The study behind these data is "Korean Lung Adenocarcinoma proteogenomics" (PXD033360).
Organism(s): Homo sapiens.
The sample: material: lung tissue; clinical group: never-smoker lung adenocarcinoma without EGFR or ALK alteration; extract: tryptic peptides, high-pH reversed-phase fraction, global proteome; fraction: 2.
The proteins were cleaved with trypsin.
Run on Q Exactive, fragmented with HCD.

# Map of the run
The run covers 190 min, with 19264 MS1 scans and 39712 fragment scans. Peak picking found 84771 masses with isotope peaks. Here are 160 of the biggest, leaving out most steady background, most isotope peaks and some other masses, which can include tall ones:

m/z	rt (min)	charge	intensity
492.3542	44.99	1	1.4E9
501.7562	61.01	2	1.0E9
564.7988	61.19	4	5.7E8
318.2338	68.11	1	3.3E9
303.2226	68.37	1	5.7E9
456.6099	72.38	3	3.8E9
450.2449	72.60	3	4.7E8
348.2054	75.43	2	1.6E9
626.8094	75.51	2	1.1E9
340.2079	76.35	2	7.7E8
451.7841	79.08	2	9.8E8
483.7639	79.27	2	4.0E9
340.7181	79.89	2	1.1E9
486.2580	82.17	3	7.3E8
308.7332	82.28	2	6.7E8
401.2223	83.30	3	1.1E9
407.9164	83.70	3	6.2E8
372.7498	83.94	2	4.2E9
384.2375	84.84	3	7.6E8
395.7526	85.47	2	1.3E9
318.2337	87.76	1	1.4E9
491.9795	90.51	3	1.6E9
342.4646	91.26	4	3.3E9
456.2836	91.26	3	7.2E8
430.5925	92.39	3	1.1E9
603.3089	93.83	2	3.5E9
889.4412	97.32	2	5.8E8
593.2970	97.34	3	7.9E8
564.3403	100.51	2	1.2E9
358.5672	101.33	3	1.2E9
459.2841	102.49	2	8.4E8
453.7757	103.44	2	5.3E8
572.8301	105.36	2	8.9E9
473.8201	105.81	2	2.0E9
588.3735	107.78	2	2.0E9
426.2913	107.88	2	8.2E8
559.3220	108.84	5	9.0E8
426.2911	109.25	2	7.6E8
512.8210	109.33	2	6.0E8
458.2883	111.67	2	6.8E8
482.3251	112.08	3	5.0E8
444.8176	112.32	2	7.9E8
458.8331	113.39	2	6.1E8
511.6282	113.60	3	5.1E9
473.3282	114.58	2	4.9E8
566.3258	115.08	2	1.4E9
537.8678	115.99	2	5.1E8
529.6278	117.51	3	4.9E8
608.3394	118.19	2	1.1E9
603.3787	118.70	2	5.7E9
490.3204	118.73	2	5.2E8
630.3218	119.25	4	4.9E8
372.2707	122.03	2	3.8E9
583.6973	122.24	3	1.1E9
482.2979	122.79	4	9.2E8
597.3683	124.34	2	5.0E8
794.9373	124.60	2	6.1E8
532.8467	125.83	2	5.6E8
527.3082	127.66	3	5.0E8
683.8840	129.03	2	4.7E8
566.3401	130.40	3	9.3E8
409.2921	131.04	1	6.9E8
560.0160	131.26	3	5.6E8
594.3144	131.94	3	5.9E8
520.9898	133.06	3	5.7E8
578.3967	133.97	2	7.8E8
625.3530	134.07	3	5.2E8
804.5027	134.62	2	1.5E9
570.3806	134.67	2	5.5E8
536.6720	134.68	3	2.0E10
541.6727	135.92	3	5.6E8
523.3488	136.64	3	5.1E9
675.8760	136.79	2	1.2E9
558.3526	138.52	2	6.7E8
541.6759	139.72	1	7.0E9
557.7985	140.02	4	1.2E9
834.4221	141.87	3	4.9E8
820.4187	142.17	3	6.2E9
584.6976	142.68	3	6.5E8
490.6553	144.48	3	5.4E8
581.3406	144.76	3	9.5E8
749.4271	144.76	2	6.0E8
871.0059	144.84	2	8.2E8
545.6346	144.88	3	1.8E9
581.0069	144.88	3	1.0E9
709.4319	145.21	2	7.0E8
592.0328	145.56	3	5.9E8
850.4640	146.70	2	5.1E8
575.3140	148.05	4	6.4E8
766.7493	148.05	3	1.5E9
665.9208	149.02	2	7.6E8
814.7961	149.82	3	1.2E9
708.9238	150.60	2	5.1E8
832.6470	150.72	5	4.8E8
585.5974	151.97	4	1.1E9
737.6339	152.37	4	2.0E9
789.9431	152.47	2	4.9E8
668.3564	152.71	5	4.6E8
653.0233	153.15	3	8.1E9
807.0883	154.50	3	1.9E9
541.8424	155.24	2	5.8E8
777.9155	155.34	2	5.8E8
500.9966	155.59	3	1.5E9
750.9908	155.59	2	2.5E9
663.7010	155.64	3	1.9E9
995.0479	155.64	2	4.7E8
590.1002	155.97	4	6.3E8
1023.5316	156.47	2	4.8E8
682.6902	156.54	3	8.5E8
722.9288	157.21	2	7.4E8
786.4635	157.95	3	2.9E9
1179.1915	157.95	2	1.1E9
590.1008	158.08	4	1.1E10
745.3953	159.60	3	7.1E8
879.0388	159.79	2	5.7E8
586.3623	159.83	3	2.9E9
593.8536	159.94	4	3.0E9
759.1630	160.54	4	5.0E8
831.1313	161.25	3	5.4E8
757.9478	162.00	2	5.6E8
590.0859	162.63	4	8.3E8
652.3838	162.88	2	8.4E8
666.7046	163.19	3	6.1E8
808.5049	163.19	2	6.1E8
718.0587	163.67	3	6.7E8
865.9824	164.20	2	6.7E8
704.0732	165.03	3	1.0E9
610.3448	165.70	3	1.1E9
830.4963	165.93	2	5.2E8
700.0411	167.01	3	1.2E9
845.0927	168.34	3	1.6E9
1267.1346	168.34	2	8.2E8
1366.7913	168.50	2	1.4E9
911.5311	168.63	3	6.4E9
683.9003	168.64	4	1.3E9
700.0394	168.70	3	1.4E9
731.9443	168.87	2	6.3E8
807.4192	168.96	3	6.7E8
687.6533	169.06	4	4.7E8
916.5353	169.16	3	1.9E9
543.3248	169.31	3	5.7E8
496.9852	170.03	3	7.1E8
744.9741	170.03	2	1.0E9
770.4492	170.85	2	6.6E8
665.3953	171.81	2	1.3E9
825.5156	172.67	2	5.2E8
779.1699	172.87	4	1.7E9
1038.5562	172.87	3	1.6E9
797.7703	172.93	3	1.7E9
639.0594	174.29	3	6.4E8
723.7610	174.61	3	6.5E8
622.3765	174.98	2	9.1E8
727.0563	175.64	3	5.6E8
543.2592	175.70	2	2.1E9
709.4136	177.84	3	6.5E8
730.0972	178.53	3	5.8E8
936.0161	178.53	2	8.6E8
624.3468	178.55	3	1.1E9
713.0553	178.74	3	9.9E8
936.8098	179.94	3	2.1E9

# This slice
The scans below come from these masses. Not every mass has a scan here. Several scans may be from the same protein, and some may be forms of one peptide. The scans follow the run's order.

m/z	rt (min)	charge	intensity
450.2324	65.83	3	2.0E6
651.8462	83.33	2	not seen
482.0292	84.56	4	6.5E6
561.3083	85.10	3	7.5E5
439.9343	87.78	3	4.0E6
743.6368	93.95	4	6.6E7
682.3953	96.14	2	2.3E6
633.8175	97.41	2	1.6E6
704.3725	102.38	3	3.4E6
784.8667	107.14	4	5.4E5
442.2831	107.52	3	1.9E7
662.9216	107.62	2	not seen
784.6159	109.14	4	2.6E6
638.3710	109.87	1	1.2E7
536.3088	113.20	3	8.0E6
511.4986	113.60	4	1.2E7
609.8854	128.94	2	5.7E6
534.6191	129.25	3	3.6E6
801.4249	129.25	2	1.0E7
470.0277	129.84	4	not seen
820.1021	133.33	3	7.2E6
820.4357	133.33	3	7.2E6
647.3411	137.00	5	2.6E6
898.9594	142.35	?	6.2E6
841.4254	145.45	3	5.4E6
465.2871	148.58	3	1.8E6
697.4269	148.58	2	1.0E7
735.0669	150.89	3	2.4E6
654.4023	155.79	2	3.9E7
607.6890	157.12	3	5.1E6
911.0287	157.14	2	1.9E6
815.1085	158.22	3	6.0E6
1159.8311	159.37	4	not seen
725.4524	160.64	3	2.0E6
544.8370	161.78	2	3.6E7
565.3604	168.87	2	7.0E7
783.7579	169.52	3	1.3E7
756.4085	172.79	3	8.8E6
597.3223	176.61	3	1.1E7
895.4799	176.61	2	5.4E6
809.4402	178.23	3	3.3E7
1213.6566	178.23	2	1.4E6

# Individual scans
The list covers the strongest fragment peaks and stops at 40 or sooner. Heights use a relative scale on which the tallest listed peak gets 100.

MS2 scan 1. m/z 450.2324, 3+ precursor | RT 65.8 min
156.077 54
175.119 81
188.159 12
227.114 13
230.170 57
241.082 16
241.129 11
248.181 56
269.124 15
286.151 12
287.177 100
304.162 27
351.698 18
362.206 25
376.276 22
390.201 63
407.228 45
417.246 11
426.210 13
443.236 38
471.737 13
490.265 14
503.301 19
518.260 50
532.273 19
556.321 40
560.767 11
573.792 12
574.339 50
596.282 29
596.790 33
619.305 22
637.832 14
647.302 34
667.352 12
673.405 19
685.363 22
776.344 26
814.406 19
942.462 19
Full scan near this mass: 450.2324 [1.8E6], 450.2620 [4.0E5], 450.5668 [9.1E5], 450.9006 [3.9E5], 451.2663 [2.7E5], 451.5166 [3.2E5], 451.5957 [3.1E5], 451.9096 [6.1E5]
Fragment annotation:
175.119 y_1
230.170 intact tag
286.151 y_2-H2O
287.177 y_4^2
304.162 y_2
351.698 y_5^2
362.206 a_1
390.201 b_1
443.236 y_3-NH3
471.737 y_7-NH3^2
490.265 a_2
518.260 b_2
556.321 y_4-NH3
619.305 a_3
647.302 b_3
685.363 y_5-NH3
776.344 b_4
814.406 y_6-NH3
942.462 y_7-NH3
Peptide matches: {"[TMT6plex]-C[Carbamidomethyl]QEELRER": 0.99}
Protein: A-kinase anchor protein 9 (AKAP9, Q99996)

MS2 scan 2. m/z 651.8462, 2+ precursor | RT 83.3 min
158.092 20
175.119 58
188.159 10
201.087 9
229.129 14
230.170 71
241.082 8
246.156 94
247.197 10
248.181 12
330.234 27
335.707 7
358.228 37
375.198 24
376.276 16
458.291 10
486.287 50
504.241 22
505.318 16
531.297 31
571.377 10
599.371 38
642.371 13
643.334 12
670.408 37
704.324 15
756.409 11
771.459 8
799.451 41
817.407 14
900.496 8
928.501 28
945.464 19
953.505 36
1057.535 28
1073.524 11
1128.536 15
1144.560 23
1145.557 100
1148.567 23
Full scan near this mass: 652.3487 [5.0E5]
Fragment annotation:
158.092 y_1-NH3
175.119 y_1
201.087 internal AE
229.129 y_2-NH3
230.170 intact tag
246.156 y_2
330.234 a_1
358.228 b_1
375.198 y_3
458.291 a_2
486.287 b_2
504.241 y_4
571.377 a_3
599.371 b_3
643.334 precursor-NH3^2
670.408 b_4
704.324 y_6
771.459 a_5
799.451 b_5
817.407 y_7
900.496 a_6
928.501 b_6
945.464 y_8
1057.535 b_7
Peptide matches: {"[TMT6plex]-QQLAEEEAR": 0.99}
Protein: Inverted formin-2 (INF2, Q27J81)

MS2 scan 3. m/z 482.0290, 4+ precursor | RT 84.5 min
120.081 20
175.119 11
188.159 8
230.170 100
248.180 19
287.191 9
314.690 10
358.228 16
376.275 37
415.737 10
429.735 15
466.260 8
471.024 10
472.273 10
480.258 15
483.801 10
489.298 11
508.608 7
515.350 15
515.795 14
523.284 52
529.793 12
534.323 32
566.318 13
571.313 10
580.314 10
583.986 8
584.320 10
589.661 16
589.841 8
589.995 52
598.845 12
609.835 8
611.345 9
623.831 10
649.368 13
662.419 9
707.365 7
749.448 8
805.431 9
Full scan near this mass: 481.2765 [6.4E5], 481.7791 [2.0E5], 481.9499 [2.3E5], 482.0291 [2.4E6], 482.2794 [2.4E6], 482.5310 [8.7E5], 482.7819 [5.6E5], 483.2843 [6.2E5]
Fragment annotation:
120.081 F immonium
230.170 intact tag
287.191 b_1
314.690 b_4^2
358.228 b_2
376.275 y_1
429.735 b_6^2
472.273 b_3
480.258 b_7^2
483.801 y_6^2
515.350 y_2-NH3
529.793 b_8^2
534.323 y_7^2
571.313 b_9-H2O^2
580.314 b_9^2
589.841 y_8-H2O^2
598.845 y_8^2
611.345 b_4-NH3
623.831 b_10^2
649.368 y_9^2
662.419 y_3-NH3
749.448 y_4-NH3
Peptide matches: {"[TMT6plex]-GANRTETVTSFRK[TMT6plex]": 0.99}
Protein: DNA-dependent protein kinase catalytic subunit (PRKDC, P78527)

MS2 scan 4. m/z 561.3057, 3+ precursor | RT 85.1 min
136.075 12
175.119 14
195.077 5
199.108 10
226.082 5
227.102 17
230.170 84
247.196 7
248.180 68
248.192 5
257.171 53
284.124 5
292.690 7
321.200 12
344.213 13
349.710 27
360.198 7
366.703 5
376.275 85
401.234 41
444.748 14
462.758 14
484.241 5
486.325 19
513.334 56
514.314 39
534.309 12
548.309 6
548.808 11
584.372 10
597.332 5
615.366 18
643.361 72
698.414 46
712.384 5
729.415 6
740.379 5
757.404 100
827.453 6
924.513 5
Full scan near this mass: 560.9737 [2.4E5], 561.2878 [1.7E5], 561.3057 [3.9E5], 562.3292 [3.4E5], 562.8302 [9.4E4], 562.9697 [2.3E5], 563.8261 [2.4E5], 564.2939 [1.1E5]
Fragment annotation:
199.108 internal PE-CO
227.102 internal PE
230.170 intact tag
257.171 y_2^2
284.124 internal PEG
292.690 y_3^2
321.200 y_4^2
344.213 b_1
349.710 y_5^2
376.275 y_1
401.234 b_2
462.758 y_7^2
486.325 a_3
513.334 y_2
514.314 b_3
584.372 y_3
615.366 a_4
643.361 b_4
698.414 y_5
740.379 b_5-NH3
757.404 b_5
827.453 y_6
924.513 y_7
Peptide matches: {"[TMT6plex]-NGLENPEGGAHK[TMT6plex] isolated at M+1": 0.99}
Protein: DNA-binding protein RFX5 (RFX5, P48382)

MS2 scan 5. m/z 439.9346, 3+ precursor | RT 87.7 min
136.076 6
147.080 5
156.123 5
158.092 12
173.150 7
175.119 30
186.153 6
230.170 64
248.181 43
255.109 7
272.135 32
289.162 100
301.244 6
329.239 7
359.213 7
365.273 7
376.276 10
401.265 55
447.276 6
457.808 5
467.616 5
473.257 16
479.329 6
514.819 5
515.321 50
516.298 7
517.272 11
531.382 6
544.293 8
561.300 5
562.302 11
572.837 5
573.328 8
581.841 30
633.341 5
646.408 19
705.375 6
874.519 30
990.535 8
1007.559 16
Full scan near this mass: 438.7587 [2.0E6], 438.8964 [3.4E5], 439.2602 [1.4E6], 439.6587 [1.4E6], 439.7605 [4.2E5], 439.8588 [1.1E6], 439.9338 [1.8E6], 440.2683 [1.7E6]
Fragment annotation:
158.092 y_1-NH3
175.119 y_1
230.170 intact tag
272.135 y_2-NH3
289.162 y_2
301.244 a_1
329.239 b_1
401.265 b_3^2
457.808 b_4^2
515.321 b_5^2
517.272 y_4
Peptide matches: {"[TMT6plex]-VK[TMT6plex]DLDNR": 0.98}
Protein: Dolichyl-diphosphooligosaccharide--protein glycosyltransferase subunit STT3A (STT3A, P46977)

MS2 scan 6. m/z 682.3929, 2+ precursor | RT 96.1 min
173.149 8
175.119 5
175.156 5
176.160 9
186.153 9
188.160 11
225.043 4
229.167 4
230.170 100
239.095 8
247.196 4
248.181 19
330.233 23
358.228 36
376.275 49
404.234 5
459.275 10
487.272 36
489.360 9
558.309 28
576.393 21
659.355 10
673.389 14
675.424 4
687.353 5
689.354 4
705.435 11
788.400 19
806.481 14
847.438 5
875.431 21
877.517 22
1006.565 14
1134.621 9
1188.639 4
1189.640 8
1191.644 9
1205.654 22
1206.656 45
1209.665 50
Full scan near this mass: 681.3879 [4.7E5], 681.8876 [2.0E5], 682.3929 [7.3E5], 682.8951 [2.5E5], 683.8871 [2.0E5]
Fragment annotation:
230.170 intact tag
330.233 a_1
358.228 b_1
376.275 y_1
459.275 a_2
487.272 b_2
489.360 y_2
558.309 b_3
576.393 y_3
659.355 b_4
673.389 precursor-H2O^2
705.435 y_4
788.400 b_5
806.481 y_5
847.438 a_6
875.431 b_6
877.517 y_6
1006.565 y_7
Peptide matches: {"[TMT6plex]-QEATESLK[TMT6plex]": 0.99}
Protein: A-kinase anchor protein 9 (AKAP9, Q99996)

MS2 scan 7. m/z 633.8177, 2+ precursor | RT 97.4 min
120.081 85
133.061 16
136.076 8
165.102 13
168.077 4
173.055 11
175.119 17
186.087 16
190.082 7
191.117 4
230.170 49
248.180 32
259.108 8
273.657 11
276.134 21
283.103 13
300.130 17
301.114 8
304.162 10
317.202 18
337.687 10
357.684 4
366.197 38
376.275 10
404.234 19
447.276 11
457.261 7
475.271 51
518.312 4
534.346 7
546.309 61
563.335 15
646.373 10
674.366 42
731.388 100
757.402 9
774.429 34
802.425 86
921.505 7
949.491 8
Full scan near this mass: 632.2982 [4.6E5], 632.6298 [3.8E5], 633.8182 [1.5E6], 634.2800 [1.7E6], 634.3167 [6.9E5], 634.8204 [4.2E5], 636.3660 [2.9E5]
Fragment annotation:
120.081 F immonium
133.061 y_1
173.055 y_2-NH3
186.087 internal QG
190.082 y_2
230.170 intact tag
276.134 internal FQ
300.130 y_3-H2O
301.114 y_3-NH3
317.202 b_1
404.234 b_2
447.276 a_3
457.261 b_3-H2O
475.271 b_3
518.312 a_4
546.309 b_4
646.373 a_5
674.366 b_5
731.388 b_6
774.429 a_7
802.425 b_7
921.505 a_8
949.491 b_8
Peptide matches: {"[TMT6plex]-SSAAQGAFQGN": 0.99}
Protein: Secretory carrier-associated membrane protein 2 (SCAMP2, O15127)

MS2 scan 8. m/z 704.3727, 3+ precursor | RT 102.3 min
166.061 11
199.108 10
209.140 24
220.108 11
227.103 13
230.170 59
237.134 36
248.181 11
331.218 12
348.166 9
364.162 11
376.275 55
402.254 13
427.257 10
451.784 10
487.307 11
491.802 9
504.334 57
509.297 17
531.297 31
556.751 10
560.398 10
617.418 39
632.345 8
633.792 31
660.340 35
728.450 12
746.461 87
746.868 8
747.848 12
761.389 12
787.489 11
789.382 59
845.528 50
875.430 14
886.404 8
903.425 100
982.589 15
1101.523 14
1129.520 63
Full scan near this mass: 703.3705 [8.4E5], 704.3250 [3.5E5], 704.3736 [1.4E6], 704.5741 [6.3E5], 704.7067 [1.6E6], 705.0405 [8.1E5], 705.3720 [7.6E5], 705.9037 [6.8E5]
Fragment annotation:
199.108 internal PE-CO
209.140 internal HV-CO
227.103 internal PE
230.170 intact tag
237.134 internal HV
331.218 b_1
364.162 internal PEH
376.275 y_1
402.254 b_2
487.307 y_2-NH3
491.802 y_6^2
504.334 y_2
531.297 b_3
617.418 y_3
632.345 a_4
633.792 b_9^2
660.340 b_4
728.450 y_4-H2O
746.461 y_4
747.848 b_11^2
761.389 a_5
789.382 b_5
845.528 y_5
875.430 a_6
886.404 b_6-NH3
903.425 b_6
982.589 y_6
1101.523 a_8
1129.520 b_8
Peptide matches: {"[TMT6plex]-TAEEENPEHVEIQK[TMT6plex]": 0.99}
Protein: U3 small nucleolar ribonucleoprotein protein MPP10 (MPHOSPH10, O00566)

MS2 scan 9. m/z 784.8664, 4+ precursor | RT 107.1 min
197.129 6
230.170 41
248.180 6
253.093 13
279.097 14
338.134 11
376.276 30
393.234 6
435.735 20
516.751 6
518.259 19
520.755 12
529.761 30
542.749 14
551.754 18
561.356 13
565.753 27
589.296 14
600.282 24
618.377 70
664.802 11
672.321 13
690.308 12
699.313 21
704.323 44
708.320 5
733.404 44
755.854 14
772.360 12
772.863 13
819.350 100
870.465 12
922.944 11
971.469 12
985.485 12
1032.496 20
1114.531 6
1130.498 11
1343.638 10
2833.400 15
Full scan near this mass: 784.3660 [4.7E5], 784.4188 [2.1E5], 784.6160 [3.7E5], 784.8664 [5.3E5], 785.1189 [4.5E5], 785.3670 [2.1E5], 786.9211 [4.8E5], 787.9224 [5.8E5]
Fragment annotation:
230.170 intact tag
253.093 internal DH
376.276 y_1
435.735 y_6^2
518.259 b_3
561.356 y_3
589.296 b_4
618.377 y_4
672.321 y_10^2
704.323 b_5
733.404 y_5
772.360 y_12^2
772.863 y_12^2 iso1
819.350 b_6
870.465 y_6
922.944 y_15^2
971.469 y_16^2
985.485 y_7
1114.531 y_8
1130.498 b_9-CH4SO
1343.638 y_10
Peptide matches: {"[TMT6plex]-GC[Carbamidomethyl]AADDIM[Oxidation]DPTSLAETQEDHN[Deamidated]GGQK[TMT6plex] isolated at M+1": 0.90}
Protein: Integrin beta-2 (ITGB2, P05107)

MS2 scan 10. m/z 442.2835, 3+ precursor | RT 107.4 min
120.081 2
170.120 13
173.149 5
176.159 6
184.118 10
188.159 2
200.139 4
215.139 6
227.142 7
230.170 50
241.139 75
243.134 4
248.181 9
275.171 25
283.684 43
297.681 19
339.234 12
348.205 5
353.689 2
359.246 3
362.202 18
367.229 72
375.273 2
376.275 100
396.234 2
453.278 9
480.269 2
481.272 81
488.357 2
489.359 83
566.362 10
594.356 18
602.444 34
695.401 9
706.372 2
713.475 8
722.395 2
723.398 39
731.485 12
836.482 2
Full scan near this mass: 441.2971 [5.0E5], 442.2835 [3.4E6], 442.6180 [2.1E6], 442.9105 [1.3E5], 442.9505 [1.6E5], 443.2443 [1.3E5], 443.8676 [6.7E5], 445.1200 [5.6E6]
Fragment annotation:
184.118 b_1^2
215.139 internal LE-CO
230.170 intact tag
241.139 b_2^2
243.134 internal LE
297.681 b_3^2
339.234 a_1
353.689 b_4-NH3^2
359.246 y_1-NH3
362.202 b_4^2
367.229 b_1
376.275 y_1
453.278 a_2
481.272 b_2
489.359 y_2
566.362 a_3
594.356 b_3
602.444 y_3
695.401 a_4
706.372 b_4-NH3
713.475 y_4-H2O
723.398 b_4
731.485 y_4
836.482 b_5
Peptide matches: {"[TMT6plex]-HNLEIIK[TMT6plex]": 0.99}
Protein: DNA-dependent protein kinase catalytic subunit (PRKDC, P78527)

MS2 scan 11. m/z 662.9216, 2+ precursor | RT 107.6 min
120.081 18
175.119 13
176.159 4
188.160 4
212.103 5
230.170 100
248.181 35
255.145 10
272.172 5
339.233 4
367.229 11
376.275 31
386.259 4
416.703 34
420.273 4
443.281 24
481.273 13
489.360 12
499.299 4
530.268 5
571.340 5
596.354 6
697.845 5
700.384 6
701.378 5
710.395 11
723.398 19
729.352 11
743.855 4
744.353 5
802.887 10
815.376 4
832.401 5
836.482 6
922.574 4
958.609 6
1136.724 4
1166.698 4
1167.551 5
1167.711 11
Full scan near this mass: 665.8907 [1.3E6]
Same neutral mass as scan 10, in a different charge state and at about the same time. The peaks in common include that scan's b_1, b_2, b_4, b_5, y_1 and y_2.
Fragment annotation:
230.170 intact tag
339.233 a_1
367.229 b_1
376.275 y_1
481.273 b_2
489.360 y_2
723.398 b_4
836.482 b_5
958.609 y_6
Peptide matches: {"[TMT6plex]-HNLEIIK[TMT6plex]": 0.95}
Protein: DNA-dependent protein kinase catalytic subunit (PRKDC, P78527)

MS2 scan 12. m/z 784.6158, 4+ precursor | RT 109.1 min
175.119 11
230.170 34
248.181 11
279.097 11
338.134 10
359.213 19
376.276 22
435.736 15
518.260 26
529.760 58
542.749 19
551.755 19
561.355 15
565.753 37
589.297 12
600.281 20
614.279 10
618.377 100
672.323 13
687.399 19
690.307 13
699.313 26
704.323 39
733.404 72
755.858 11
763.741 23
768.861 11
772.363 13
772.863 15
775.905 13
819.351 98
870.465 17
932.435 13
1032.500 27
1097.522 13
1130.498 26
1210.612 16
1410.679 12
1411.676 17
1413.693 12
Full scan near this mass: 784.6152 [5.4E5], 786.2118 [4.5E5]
Fragment annotation:
230.170 intact tag
376.276 y_1
435.736 y_6^2
518.260 b_3
561.355 y_3
589.297 b_4
618.377 y_4
672.323 y_10^2
704.323 b_5
733.404 y_5
772.363 y_12^2
772.863 y_12^2 iso1
819.351 b_6
870.465 y_6
932.435 b_7
1130.498 b_9-CH4SO
Peptide matches: {"[TMT6plex]-GC[Carbamidomethyl]AADDIM[Oxidation]DPTSLAETQEDHN[Deamidated]GGQK[TMT6plex]": 0.75, "[TMT6plex]-GC[Carbamidomethyl]AADDIMDP[Oxidation]TSLAETQEDHN[Deamidated]GGQK[TMT6plex]": 0.10}
Too few site-determining ions to place the modification firmly.
Protein: Integrin beta-2 (ITGB2, P05107)

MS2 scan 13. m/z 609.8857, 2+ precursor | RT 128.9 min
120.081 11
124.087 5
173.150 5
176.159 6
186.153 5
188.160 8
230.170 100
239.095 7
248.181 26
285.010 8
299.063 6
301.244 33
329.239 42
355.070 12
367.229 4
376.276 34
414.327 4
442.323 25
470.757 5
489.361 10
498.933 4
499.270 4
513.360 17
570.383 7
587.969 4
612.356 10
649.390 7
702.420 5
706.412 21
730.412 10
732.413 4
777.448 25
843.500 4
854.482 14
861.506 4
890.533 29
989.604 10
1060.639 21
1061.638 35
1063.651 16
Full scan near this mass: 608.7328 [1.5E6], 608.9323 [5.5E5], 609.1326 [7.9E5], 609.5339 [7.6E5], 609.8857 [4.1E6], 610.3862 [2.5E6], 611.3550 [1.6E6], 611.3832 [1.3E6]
Fragment annotation:
230.170 intact tag
301.244 a_1
329.239 b_1
376.276 y_1
414.327 a_2
442.323 b_2
489.361 y_2
513.360 b_3
570.383 b_4
649.390 y_3
702.420 a_5
706.412 y_4
730.412 b_5
777.448 y_5
843.500 b_6
890.533 y_6
Peptide matches: {"[TMT6plex]-VLAGC[Carbamidomethyl]LK[TMT6plex]": 0.99}
Protein: DNA-dependent protein kinase catalytic subunit (PRKDC, P78527)

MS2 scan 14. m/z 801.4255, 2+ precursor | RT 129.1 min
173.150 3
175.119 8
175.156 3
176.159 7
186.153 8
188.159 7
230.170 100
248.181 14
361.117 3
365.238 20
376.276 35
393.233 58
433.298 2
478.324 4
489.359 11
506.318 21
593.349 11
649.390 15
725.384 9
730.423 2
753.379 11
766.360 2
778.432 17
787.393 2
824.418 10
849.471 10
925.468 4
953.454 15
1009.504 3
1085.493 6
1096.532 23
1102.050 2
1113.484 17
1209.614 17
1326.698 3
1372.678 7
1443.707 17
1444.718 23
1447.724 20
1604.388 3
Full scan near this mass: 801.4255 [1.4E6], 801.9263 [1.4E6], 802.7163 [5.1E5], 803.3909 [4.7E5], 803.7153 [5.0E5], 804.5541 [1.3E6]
Fragment annotation:
230.170 intact tag
361.117 internal C[Carbamidomethyl]AE
365.238 a_1
376.276 y_1
393.233 b_1
478.324 a_2
489.359 y_2
506.318 b_2
593.349 b_3
649.390 y_3
725.384 a_4
753.379 b_4
778.432 y_4
824.418 b_5
849.471 y_5
925.468 a_6
953.454 b_6
1009.504 y_6
1085.493 a_7
1096.532 y_7
1113.484 b_7
1209.614 y_8
Peptide matches: {"[TMT6plex]-YISC[Carbamidomethyl]AEC[Carbamidomethyl]LK[TMT6plex]": 0.99}
Protein: Integrin beta-2 (ITGB2, P05107)

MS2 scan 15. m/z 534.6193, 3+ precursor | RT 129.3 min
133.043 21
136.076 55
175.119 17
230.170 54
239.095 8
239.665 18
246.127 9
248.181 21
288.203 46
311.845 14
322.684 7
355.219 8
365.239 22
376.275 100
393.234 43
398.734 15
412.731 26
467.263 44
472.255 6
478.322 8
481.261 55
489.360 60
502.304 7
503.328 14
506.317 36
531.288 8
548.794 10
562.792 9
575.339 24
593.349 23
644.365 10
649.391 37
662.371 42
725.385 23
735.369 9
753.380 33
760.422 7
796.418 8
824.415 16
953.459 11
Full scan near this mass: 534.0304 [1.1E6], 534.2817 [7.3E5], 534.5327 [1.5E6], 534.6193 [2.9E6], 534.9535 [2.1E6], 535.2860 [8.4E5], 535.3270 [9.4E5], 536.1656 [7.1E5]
The same neutral mass as scan 14, in a different charge state and at about the same time. The peaks in common include scan 14's b_2, b_3, b_4, b_5, b_6, y_1, y_2 and y_3.
Fragment annotation:
133.043 C(cam) immonium
136.076 Y immonium
230.170 intact tag
365.239 a_1
376.275 y_1
393.234 b_1
478.322 a_2
489.360 y_2
506.317 b_2
575.339 b_3-H2O
593.349 b_3
649.391 y_3
725.385 a_4
735.369 b_4-H2O
753.380 b_4
760.422 y_4-H2O
796.418 a_5
824.415 b_5
953.459 b_6
Peptide matches: {"[TMT6plex]-YISC[Carbamidomethyl]AEC[Carbamidomethyl]LK[TMT6plex]": 0.99}
Protein: Integrin beta-2 (ITGB2, P05107)

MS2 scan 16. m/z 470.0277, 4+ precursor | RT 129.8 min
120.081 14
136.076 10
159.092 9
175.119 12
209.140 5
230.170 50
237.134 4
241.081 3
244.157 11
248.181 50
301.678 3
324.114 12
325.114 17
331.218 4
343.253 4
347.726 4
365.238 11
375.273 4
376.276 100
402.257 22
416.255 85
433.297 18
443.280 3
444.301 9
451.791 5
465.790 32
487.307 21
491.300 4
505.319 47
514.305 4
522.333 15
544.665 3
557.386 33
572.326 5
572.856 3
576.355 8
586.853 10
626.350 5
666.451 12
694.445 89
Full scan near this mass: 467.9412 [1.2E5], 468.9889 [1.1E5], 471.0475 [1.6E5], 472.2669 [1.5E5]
Fragment annotation:
209.140 internal HV-CO
230.170 intact tag
237.134 internal HV
244.157 y_2-H2O^2
331.218 b_1
347.726 b_4^2
376.276 y_1
416.255 b_5^2
444.301 b_2
465.790 b_6^2
487.307 y_2-H2O
505.319 y_2
522.333 b_7^2
557.386 b_3
576.355 y_3
586.853 b_8^2
666.451 a_4
694.445 b_4
Peptide matches: {"[TMT6plex]-TLLHHVLEEAEK[TMT6plex]": 0.99}
Protein: Inverted formin-2 (INF2, Q27J81)

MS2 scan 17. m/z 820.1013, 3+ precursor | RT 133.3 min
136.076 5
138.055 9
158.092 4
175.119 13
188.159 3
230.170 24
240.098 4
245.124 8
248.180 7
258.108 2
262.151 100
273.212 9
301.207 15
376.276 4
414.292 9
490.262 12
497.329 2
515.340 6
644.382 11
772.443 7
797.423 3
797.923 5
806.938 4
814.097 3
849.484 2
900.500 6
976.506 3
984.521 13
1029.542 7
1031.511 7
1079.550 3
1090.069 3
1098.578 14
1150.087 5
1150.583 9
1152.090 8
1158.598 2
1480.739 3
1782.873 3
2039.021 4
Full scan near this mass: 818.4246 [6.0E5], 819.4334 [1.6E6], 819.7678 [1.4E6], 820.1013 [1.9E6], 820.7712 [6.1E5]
Fragment annotation:
158.092 y_1-NH3
175.119 y_1
230.170 intact tag
240.098 internal EQ-H2O
245.124 y_2-NH3
258.108 internal EQ
262.151 y_2
273.212 a_1
301.207 b_1
414.292 b_2
490.262 y_4
497.329 b_3-H2O
515.340 b_3
644.382 b_4
772.443 b_5
797.923 b_12-NH3^2
814.097 precursor-NH3^3
900.500 b_6
984.521 b_15^2
1029.542 b_7
1031.511 y_9
1090.069 b_17-NH3^2
1098.578 b_17^2
Peptide matches: {"[TMT6plex]-ALTEQQEQLRGQLQDLDSR isolated at M+1": 0.99}
Protein: RAS protein activator like-3 (RASAL3, Q86YV0)

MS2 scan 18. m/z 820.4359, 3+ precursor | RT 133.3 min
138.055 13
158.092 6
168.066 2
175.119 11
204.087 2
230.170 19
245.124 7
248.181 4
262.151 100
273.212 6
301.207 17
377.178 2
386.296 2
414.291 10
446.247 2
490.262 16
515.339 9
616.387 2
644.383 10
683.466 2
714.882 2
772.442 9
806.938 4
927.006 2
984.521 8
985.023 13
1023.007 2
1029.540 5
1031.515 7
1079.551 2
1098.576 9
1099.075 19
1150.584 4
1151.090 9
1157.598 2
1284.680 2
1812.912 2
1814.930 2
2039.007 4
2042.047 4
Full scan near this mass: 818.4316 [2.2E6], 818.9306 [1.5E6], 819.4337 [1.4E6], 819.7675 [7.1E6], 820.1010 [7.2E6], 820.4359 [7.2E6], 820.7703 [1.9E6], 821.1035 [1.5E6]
Fragment annotation:
158.092 y_1-NH3
175.119 y_1
230.170 intact tag
245.124 y_2-NH3
262.151 y_2
273.212 a_1
301.207 b_1
377.178 y_3
386.296 a_2
414.291 b_2
490.262 y_4
515.339 b_3
616.387 a_4
644.383 b_4
714.882 y_12^2
772.442 b_5
927.006 b_14^2
984.521 b_15^2
985.023 b_15^2 iso1
1029.540 b_7
1031.515 y_9
1098.576 b_17^2
1099.075 b_17^2 iso1
1157.598 b_8
Peptide matches: {"[TMT6plex]-ALTEQQEQLRGQLQDLDSR isolated at M+2": 0.99}
Protein: RAS protein activator like-3 (RASAL3, Q86YV0)

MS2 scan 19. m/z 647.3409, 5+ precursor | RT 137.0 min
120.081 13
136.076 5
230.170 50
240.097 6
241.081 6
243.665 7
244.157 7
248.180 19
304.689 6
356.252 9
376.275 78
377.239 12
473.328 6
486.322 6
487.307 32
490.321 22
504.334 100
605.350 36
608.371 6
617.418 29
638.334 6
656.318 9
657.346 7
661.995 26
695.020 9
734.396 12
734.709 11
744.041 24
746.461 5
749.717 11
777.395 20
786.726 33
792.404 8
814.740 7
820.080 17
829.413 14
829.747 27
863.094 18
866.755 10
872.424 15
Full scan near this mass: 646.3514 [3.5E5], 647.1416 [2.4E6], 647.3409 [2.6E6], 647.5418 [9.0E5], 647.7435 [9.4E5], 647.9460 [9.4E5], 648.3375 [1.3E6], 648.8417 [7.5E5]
Fragment annotation:
120.081 F immonium
230.170 intact tag
244.157 y_2-NH3^2
376.275 y_1
377.239 b_1
486.322 y_2-H2O
487.307 y_2-NH3
490.321 b_2
504.334 y_2
605.350 b_3
617.418 y_3
661.995 b_14^3
695.020 b_15^3
734.396 b_4
744.041 b_16^3
746.461 y_4
786.726 b_17^3
792.404 b_11^2
829.413 b_18^3
829.747 b_18^3 iso1
872.424 b_19^3
Peptide matches: {"[TMT6plex]-FLDEQAIDREHERDVFQQEIQK[TMT6plex] isolated at M+1": 0.90}
Protein: A-kinase anchor protein 9 (AKAP9, Q99996)

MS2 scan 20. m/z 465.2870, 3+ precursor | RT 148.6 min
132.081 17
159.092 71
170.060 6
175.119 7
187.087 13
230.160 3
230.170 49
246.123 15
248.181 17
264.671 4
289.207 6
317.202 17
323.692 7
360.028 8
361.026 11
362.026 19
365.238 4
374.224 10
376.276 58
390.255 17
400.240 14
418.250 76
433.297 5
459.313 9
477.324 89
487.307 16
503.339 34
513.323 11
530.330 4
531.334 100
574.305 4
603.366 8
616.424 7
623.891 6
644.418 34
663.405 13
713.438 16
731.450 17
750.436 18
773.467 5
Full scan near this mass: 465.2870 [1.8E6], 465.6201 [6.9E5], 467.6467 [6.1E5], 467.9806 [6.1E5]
Fragment annotation:
159.092 W immonium
230.160 y_2-H2O^2
230.170 intact tag
289.207 a_1
317.202 b_1
323.692 y_3-NH3^2
376.276 y_1
390.255 a_2
400.240 b_2-H2O
418.250 b_2
459.313 y_2-H2O
477.324 y_2
503.339 a_3
513.323 b_3-H2O
531.334 b_3
616.424 a_4
644.418 b_4
663.405 y_3
713.438 b_5-H2O
731.450 b_5
750.436 y_4
Peptide matches: {"[TMT6plex]-STLISWTK[TMT6plex]": 0.99}
Protein: Hexokinase-3 (HK3, P52790)

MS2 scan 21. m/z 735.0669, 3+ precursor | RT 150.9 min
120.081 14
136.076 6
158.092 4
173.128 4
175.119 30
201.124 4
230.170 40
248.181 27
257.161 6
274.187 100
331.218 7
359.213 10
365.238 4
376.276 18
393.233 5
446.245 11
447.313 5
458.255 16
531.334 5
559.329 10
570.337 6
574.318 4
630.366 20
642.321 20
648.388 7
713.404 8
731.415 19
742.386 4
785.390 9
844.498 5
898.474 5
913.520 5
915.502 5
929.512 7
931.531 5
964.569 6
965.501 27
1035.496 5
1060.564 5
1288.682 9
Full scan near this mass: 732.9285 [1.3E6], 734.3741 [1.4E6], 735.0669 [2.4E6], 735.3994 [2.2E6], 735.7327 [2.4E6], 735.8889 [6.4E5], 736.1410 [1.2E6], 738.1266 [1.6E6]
Fragment annotation:
158.092 y_1-NH3
173.128 internal SL-CO
175.119 y_1
201.124 internal SL
230.170 intact tag
257.161 y_2-NH3
274.187 y_2
331.218 a_1
359.213 b_1
446.245 b_2
458.255 y_8^2
531.334 a_3
559.329 b_3
630.366 b_4
713.404 b_5-H2O
731.415 b_5
785.390 y_7-NH3
844.498 b_6
898.474 y_8-NH3
913.520 b_7-H2O
915.502 y_8
931.531 b_7
965.501 b_16^2
1060.564 b_8
1288.682 b_10
Peptide matches: {"[TMT6plex]-ESLATLSELDLGAERDVR": 0.99}
Protein: RAS protein activator like-3 (RASAL3, Q86YV0)

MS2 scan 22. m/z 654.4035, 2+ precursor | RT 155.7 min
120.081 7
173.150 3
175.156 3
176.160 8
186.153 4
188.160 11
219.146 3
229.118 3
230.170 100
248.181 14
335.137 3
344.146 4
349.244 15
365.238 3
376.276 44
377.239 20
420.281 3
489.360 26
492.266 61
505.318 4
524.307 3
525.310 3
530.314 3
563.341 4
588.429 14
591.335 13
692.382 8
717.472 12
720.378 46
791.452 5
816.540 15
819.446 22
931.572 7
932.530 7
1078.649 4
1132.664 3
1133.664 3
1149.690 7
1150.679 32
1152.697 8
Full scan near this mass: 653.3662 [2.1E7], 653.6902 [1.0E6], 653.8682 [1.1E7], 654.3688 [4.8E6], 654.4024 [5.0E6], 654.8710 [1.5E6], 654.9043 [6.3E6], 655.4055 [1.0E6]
Fragment annotation:
120.081 F immonium
229.118 internal VE
230.170 intact tag
344.146 internal DVE
349.244 a_1
376.276 y_1
377.239 b_1
489.360 y_2
492.266 b_2
563.341 a_3
588.429 y_3
591.335 b_3
692.382 a_4
717.472 y_4
720.378 b_4
791.452 a_5
816.540 y_5
819.446 b_5
931.572 y_6
932.530 b_6
Peptide matches: {"[TMT6plex]-FDVEVLK[TMT6plex]": 0.99}
Protein: Inverted formin-2 (INF2, Q27J81)

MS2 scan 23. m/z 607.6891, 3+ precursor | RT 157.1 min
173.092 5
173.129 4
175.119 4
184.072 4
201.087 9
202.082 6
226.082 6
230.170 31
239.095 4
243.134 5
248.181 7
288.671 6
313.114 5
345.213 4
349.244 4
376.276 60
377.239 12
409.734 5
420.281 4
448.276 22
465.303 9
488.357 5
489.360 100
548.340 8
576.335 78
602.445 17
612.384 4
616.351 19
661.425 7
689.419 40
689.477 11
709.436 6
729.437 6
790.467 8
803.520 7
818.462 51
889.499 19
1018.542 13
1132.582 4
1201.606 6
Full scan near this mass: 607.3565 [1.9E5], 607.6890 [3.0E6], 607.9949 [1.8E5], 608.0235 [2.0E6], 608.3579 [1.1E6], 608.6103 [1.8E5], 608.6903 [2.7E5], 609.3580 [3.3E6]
Fragment annotation:
173.092 internal EA-CO
184.072 internal NS-H2O
201.087 internal EA
202.082 internal NS
230.170 intact tag
243.134 internal LE
349.244 a_1
376.276 y_1
377.239 b_1
420.281 a_2
448.276 b_2
489.360 y_2
548.340 a_3
576.335 b_3
602.445 y_3
661.425 a_4
689.419 b_4
689.477 y_4
790.467 a_5
803.520 y_5
818.462 b_5
889.499 b_6
1018.542 b_7
1132.582 b_8
1201.606 b_9-H2O
Peptide matches: {"[TMT6plex]-FAQLEAENSILK[TMT6plex]": 0.99}
Protein: A-kinase anchor protein 9 (AKAP9, Q99996)

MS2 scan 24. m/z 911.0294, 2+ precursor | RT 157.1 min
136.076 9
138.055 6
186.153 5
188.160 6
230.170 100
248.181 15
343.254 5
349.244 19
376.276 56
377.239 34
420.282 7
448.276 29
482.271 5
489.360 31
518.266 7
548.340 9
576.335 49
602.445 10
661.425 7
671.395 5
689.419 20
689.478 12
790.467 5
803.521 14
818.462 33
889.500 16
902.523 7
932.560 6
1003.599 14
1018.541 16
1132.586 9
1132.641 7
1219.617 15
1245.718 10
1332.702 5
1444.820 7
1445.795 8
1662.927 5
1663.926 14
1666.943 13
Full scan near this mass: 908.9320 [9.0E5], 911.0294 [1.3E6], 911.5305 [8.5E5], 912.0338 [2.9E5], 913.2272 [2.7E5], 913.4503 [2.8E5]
The same neutral mass as scan 23, in a different charge state and at about the same time. Recurring here: that scan's b_6, b_7, b_8, y_1, y_2, y_3, y_4 and y_5.
Fragment annotation:
230.170 intact tag
349.244 a_1
376.276 y_1
377.239 b_1
420.282 a_2
448.276 b_2
489.360 y_2
548.340 a_3
576.335 b_3
602.445 y_3
661.425 a_4
689.419 b_4
689.478 y_4
790.467 a_5
803.521 y_5
818.462 b_5
889.500 b_6
902.523 precursor-NH3^2
932.560 y_6
1003.599 y_7
1018.541 b_7
1132.586 b_8
1132.641 y_8
1219.617 b_9
1245.718 y_9
1332.702 b_10
1444.820 y_11
1445.795 b_11
Peptide matches: {"[TMT6plex]-FAQLEAENSILK[TMT6plex]": 0.99}
Protein: A-kinase anchor protein 9 (AKAP9, Q99996)

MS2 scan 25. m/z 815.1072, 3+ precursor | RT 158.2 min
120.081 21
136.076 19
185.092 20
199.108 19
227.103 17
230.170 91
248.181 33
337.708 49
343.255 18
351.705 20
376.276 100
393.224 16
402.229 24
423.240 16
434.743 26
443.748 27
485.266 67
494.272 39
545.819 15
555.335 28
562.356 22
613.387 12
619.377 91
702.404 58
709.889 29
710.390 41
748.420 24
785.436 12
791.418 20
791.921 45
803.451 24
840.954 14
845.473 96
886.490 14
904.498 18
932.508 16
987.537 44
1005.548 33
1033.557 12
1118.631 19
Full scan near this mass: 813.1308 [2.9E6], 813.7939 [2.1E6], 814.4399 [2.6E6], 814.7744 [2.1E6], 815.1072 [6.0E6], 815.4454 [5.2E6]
Fragment annotation:
120.081 F immonium
230.170 intact tag
343.255 b_1
376.276 y_1
423.240 y_5^2
555.335 b_3-CH4SO
562.356 y_2
619.377 y_3
702.404 b_4-CH4SO
748.420 y_4
803.451 b_5-CH4SO
845.473 y_5
904.498 b_6-CH4SO
932.508 y_6
1005.548 b_7-CH4SO
1033.557 y_7
1118.631 b_8-CH4SO
Peptide matches: {"[TMT6plex]-IM[Oxidation]EFTTTLLNTSPEGWK[TMT6plex] isolated at M+1": 0.98}
Protein: DNA-dependent protein kinase catalytic subunit (PRKDC, P78527)

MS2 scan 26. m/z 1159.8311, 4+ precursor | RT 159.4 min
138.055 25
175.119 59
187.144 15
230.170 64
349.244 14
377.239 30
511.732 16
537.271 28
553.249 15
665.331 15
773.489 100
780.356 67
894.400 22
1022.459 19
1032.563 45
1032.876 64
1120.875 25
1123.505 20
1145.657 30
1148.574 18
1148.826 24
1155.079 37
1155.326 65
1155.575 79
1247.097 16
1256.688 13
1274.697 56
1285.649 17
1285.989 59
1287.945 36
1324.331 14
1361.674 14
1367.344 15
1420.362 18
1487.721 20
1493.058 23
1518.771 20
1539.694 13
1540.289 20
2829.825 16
Fragment annotation:
175.119 y_1
230.170 intact tag
349.244 a_1
377.239 b_1
537.271 b_2
665.331 b_3
773.489 y_7
780.356 b_4
894.400 b_5
1022.459 b_6
1032.563 y_10
1120.875 b_26^3
1123.505 b_7
1145.657 y_11
1155.079 precursor-NH3^4
1155.326 precursor-NH3^4 iso1
1155.575 precursor-NH3^4 iso2
1256.688 y_12-H2O
1274.697 y_12
1285.649 y_34^3
1285.989 y_34^3 iso1
1287.945 b_31^3
1518.771 y_14
1539.694 b_11
Peptide matches: {"[TMT6plex]-FC[Carbamidomethyl]QDNQTISSEPERTNIQNLNQLREDELGSDISALTLR isolated at M+2": 0.70, "[TMT6plex]-FC[Carbamidomethyl]QDNQTISSEPERTNIQN[Deamidated]LNQLREDELGSDISALTLR isolated at M+1": 0.05}
Either deamidation, or the instrument picked a heavier isotope.
Protein: A-kinase anchor protein 9 (AKAP9, Q99996), if the peptide is right

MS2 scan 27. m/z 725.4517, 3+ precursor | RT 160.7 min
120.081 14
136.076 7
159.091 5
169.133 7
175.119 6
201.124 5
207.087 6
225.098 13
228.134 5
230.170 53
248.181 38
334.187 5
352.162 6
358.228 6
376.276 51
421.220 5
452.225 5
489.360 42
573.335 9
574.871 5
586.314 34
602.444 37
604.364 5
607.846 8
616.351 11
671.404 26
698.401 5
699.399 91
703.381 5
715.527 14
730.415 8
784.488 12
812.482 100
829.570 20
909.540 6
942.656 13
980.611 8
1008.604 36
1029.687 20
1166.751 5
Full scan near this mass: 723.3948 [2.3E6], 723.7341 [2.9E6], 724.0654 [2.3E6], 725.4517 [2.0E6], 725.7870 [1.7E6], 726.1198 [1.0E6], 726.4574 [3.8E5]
Fragment annotation:
201.124 internal SL
207.087 internal HS-H2O
225.098 internal HS
228.134 internal LN
230.170 intact tag
334.187 internal PVH
358.228 b_1
376.276 y_1
421.220 internal PVHS
452.225 internal HSLN
489.360 y_2
573.335 b_9^2
574.871 y_8-H2O^2
586.314 b_4
602.444 y_3
607.846 b_10-H2O^2
671.404 a_5
699.399 b_5
715.527 y_4
730.415 b_12^2
784.488 a_6
812.482 b_6
829.570 y_5
909.540 b_7
942.656 y_6
980.611 a_8
1008.604 b_8
1029.687 y_7
1166.751 y_8
Peptide matches: {"[TMT6plex]-QNGGLIPVHSLNLLLK[TMT6plex]": 0.99}
Protein: Intermembrane lipid transfer protein VPS13A (VPS13A, Q96RL7)

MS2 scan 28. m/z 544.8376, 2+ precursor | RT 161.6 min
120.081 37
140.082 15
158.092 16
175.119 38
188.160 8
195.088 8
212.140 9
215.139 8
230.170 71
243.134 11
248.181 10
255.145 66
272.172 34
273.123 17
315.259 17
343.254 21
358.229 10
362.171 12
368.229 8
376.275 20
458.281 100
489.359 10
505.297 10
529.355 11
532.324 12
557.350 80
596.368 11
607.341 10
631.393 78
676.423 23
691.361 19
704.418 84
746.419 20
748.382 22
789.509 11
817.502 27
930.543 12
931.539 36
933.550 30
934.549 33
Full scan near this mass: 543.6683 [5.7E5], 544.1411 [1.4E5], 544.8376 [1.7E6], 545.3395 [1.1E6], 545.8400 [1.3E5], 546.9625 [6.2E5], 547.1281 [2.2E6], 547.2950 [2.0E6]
Fragment annotation:
120.081 F immonium
158.092 y_1-NH3
175.119 y_1
230.170 intact tag
255.145 y_2-NH3
272.172 y_2
315.259 a_1
343.254 b_1
362.171 internal DVF
368.229 y_3-NH3
458.281 b_2
529.355 a_3
532.324 y_4
557.350 b_3
631.393 y_5
676.423 a_4
704.418 b_4
746.419 y_6
789.509 a_5
817.502 b_5
Peptide matches: {"[TMT6plex]-LDVFLPR": 0.99}
Protein: DNA-dependent protein kinase catalytic subunit (PRKDC, P78527)

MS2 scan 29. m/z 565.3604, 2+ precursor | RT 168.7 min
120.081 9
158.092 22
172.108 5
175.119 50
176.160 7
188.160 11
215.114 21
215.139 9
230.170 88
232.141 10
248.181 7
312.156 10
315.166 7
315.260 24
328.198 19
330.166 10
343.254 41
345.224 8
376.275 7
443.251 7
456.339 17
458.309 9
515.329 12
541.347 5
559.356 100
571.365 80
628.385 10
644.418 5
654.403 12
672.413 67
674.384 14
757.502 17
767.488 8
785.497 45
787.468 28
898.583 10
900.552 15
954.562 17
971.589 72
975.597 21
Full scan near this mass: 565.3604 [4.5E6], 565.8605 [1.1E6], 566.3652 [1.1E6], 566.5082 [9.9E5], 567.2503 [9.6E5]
Fragment annotation:
158.092 y_1-NH3
175.119 y_1
215.114 y_2-NH3
215.139 internal TL
230.170 intact tag
232.141 y_2
312.156 internal LDT-H2O
315.260 a_1
328.198 y_3-NH3
330.166 internal LDT
343.254 b_1
345.224 y_3
443.251 internal LDTL
456.339 b_2
458.309 y_4
541.347 y_5-H2O
559.356 y_5
571.365 b_3
644.418 a_4
654.403 b_4-H2O
672.413 b_4
674.384 y_6
757.502 a_5
767.488 b_5-H2O
785.497 b_5
787.468 y_7
898.583 b_6
Peptide matches: {"[TMT6plex]-LLDTLLGR": 0.99}
Protein: Pulmonary surfactant-associated protein B (SFTPB, P07988)

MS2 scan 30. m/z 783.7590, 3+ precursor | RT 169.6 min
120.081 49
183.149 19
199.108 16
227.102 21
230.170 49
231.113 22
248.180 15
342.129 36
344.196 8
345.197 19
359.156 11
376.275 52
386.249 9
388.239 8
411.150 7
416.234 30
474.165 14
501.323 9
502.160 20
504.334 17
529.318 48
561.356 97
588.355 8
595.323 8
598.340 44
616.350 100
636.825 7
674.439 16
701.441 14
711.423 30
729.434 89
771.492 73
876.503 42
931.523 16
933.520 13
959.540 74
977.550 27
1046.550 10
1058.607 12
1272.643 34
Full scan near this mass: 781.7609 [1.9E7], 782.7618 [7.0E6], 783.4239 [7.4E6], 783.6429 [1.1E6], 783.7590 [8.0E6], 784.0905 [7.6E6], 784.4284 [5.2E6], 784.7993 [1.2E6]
Fragment annotation:
120.081 F immonium
199.108 internal PE-CO
227.102 internal PE
230.170 intact tag
342.129 internal PED
345.197 b_1
376.275 y_1
386.249 y_5^2
388.239 a_2
416.234 b_2
501.323 a_3
502.160 internal PEDC[Carbamidomethyl]
504.334 y_2
529.318 b_3
561.356 y_3
588.355 a_4
598.340 b_4-H2O
616.350 b_4
636.825 y_9^2
674.439 y_4
701.441 a_5
711.423 b_5-H2O
729.434 b_5
771.492 y_5
876.503 b_6
931.523 y_6
959.540 b_7-H2O
977.550 b_7
1046.550 y_7
1058.607 b_8-H2O
1272.643 y_9
Peptide matches: {"[TMT6plex]-DALSLFTVPEDC[Carbamidomethyl]PIGQK[TMT6plex] isolated at M+1": 0.99}
Protein: AMP deaminase 3 (AMPD3, Q01432)

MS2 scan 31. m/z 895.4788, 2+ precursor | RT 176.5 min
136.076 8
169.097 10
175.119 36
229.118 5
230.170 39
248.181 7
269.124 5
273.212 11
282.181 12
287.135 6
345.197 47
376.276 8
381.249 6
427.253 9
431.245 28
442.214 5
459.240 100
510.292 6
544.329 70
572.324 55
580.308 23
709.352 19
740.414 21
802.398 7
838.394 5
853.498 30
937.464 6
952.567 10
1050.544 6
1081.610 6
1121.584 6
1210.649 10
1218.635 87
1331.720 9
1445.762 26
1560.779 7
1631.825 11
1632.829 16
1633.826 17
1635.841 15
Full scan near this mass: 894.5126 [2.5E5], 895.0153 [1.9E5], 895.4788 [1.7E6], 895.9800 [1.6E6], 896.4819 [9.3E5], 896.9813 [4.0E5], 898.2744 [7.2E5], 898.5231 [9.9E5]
Fragment annotation:
136.076 Y immonium
169.097 internal PA
175.119 y_1
229.118 internal VE
230.170 intact tag
282.181 internal IPA
287.135 y_2-NH3
345.197 b_1
381.249 internal PALV
431.245 a_2
442.214 b_2-NH3
459.240 b_2
510.292 internal PALVE
544.329 a_3
572.324 b_3
580.308 y_4
709.352 y_5
740.414 b_5
838.394 y_6
853.498 b_6
937.464 y_7
952.567 b_7
1050.544 y_8
1081.610 b_8
1121.584 y_9
1210.649 b_9
1218.635 y_10
1331.720 y_11
1445.762 y_12
Peptide matches: {"[TMT6plex]-DNIPALVEEYLER": 0.99}
Protein: Activating signal cointegrator 1 complex subunit 2 (ASCC2, Q9H1I8)

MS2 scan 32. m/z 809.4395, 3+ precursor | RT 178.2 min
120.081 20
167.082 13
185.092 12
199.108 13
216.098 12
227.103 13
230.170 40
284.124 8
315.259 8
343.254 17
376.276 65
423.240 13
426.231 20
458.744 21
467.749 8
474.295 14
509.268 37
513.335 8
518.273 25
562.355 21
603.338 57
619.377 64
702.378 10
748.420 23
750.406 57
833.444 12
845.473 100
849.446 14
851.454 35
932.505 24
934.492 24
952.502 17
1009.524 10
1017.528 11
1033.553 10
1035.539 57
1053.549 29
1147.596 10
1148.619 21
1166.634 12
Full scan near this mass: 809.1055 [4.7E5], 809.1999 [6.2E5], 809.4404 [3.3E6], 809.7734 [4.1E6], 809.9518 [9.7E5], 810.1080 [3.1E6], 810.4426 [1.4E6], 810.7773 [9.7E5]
Fragment annotation:
120.081 F immonium
167.082 internal SP-H2O
185.092 internal SP
199.108 internal PE-CO
216.098 internal NT
227.103 internal PE
230.170 intact tag
284.124 internal PEG
315.259 a_1
343.254 b_1
376.276 y_1
423.240 y_5^2
474.295 b_2
562.355 y_2
603.338 b_3
619.377 y_3
748.420 y_4
750.406 b_4
833.444 b_5-H2O
845.473 y_5
851.454 b_5
932.505 y_6
934.492 b_6-H2O
952.502 b_6
1033.553 y_7
1035.539 b_7-H2O
1053.549 b_7
1147.596 y_8
1148.619 b_8-H2O
1166.634 b_8
Peptide matches: {"[TMT6plex]-IMEFTTTLLNTSPEGWK[TMT6plex]": 0.99}
Protein: DNA-dependent protein kinase catalytic subunit (PRKDC, P78527)

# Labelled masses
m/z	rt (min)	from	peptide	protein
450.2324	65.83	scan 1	[TMT6plex]-C[Carbamidomethyl]QEELRER	AKAP9
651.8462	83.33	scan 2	[TMT6plex]-QQLAEEEAR	INF2
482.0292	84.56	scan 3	[TMT6plex]-GANRTETVTSFRK[TMT6plex]	PRKDC
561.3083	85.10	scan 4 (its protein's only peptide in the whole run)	[TMT6plex]-NGLENPEGGAHK[TMT6plex] isolated at M+1	RFX5 (rests on one peptide)
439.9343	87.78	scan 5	[TMT6plex]-VK[TMT6plex]DLDNR	STT3A
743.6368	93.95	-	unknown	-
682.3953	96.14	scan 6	[TMT6plex]-QEATESLK[TMT6plex]	AKAP9
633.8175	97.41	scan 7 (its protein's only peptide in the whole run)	[TMT6plex]-SSAAQGAFQGN	SCAMP2 (rests on one peptide)
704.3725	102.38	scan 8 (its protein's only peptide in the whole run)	[TMT6plex]-TAEEENPEHVEIQK[TMT6plex]	MPHOSPH10 (rests on one peptide)
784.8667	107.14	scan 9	[TMT6plex]-GC[Carbamidomethyl]AADDIM[Oxidation]DPTSLAETQEDHN[Deamidated]GGQK[TMT6plex] isolated at M+1	ITGB2
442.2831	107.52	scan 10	[TMT6plex]-HNLEIIK[TMT6plex]	PRKDC
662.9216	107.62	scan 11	[TMT6plex]-HNLEIIK[TMT6plex]	PRKDC
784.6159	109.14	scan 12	[TMT6plex]-GC[Carbamidomethyl]AADDIM[Oxidation]DPTSLAETQEDHN[Deamidated]GGQK[TMT6plex] (site uncertain)	ITGB2
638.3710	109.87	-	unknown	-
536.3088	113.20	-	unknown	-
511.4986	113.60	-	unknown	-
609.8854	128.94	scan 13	[TMT6plex]-VLAGC[Carbamidomethyl]LK[TMT6plex]	PRKDC
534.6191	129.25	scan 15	[TMT6plex]-YISC[Carbamidomethyl]AEC[Carbamidomethyl]LK[TMT6plex]	ITGB2
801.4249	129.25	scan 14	[TMT6plex]-YISC[Carbamidomethyl]AEC[Carbamidomethyl]LK[TMT6plex]	ITGB2
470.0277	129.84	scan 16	[TMT6plex]-TLLHHVLEEAEK[TMT6plex]	INF2
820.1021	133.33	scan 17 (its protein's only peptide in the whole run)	[TMT6plex]-ALTEQQEQLRGQLQDLDSR isolated at M+1	RASAL3 (rests on one peptide)
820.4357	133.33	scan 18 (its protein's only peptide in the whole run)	[TMT6plex]-ALTEQQEQLRGQLQDLDSR isolated at M+2	RASAL3 (rests on one peptide)
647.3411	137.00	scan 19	[TMT6plex]-FLDEQAIDREHERDVFQQEIQK[TMT6plex] isolated at M+1	AKAP9
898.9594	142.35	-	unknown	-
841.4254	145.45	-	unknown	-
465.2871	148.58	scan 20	[TMT6plex]-STLISWTK[TMT6plex]	HK3
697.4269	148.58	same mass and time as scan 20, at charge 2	[TMT6plex]-STLISWTK[TMT6plex]	HK3
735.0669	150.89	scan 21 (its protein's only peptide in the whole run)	[TMT6plex]-ESLATLSELDLGAERDVR	RASAL3 (rests on one peptide)
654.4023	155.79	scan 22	[TMT6plex]-FDVEVLK[TMT6plex]	INF2
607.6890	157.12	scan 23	[TMT6plex]-FAQLEAENSILK[TMT6plex]	AKAP9
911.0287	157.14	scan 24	[TMT6plex]-FAQLEAENSILK[TMT6plex]	AKAP9
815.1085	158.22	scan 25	[TMT6plex]-IM[Oxidation]EFTTTLLNTSPEGWK[TMT6plex] isolated at M+1	PRKDC
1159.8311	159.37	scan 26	[TMT6plex]-FC[Carbamidomethyl]QDNQTISSEPERTNIQNLNQLREDELGSDISALTLR isolated at M+2 (uncertain)	AKAP9, if the peptide is right
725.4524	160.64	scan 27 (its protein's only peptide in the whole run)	[TMT6plex]-QNGGLIPVHSLNLLLK[TMT6plex]	VPS13A (rests on one peptide)
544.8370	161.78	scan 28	[TMT6plex]-LDVFLPR	PRKDC
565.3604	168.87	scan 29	[TMT6plex]-LLDTLLGR	SFTPB
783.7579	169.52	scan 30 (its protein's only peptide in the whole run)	[TMT6plex]-DALSLFTVPEDC[Carbamidomethyl]PIGQK[TMT6plex] isolated at M+1	AMPD3 (rests on one peptide)
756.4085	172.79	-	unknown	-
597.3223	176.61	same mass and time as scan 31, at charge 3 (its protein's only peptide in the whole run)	[TMT6plex]-DNIPALVEEYLER	ASCC2 (rests on one peptide)
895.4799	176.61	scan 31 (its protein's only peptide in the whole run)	[TMT6plex]-DNIPALVEEYLER	ASCC2 (rests on one peptide)
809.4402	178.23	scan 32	[TMT6plex]-IMEFTTTLLNTSPEGWK[TMT6plex]	PRKDC
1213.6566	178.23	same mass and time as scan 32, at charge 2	[TMT6plex]-IMEFTTTLLNTSPEGWK[TMT6plex]	PRKDC

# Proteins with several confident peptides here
- Scans 1, 6, 19, 23 and 24: 4 peptides of A-kinase anchor protein 9 (AKAP9, Q99996). These scans cover residues 770-781, 1887-1902 and 2068-2089 of its 3907 residues. Scan 26 may belong here too.
- Scans 2, 16 and 22: 3 peptides of Inverted formin-2 (INF2, Q27J81). These scans cover residues 667-673, 799-810 and 942-950 of its 1249 residues.
- Scans 3, 10, 11, 13, 25, 28 and 32: 5 peptides of DNA-dependent protein kinase catalytic subunit (PRKDC, P78527). These scans cover residues 219-225, 907-913, 1341-1357, 2233-2239 and 3861-3873 of its 4128 residues.
- Scans 9, 12, 14 and 15: 2 peptides of Integrin beta-2 (ITGB2, P05107). These scans cover residues 72-96 and 625-633 of its 769 residues.
- Scans 17, 18 and 21: 2 peptides of RAS protein activator like-3 (RASAL3, Q86YV0). These scans cover residues 230-247 and 921-939 of its 1011 residues.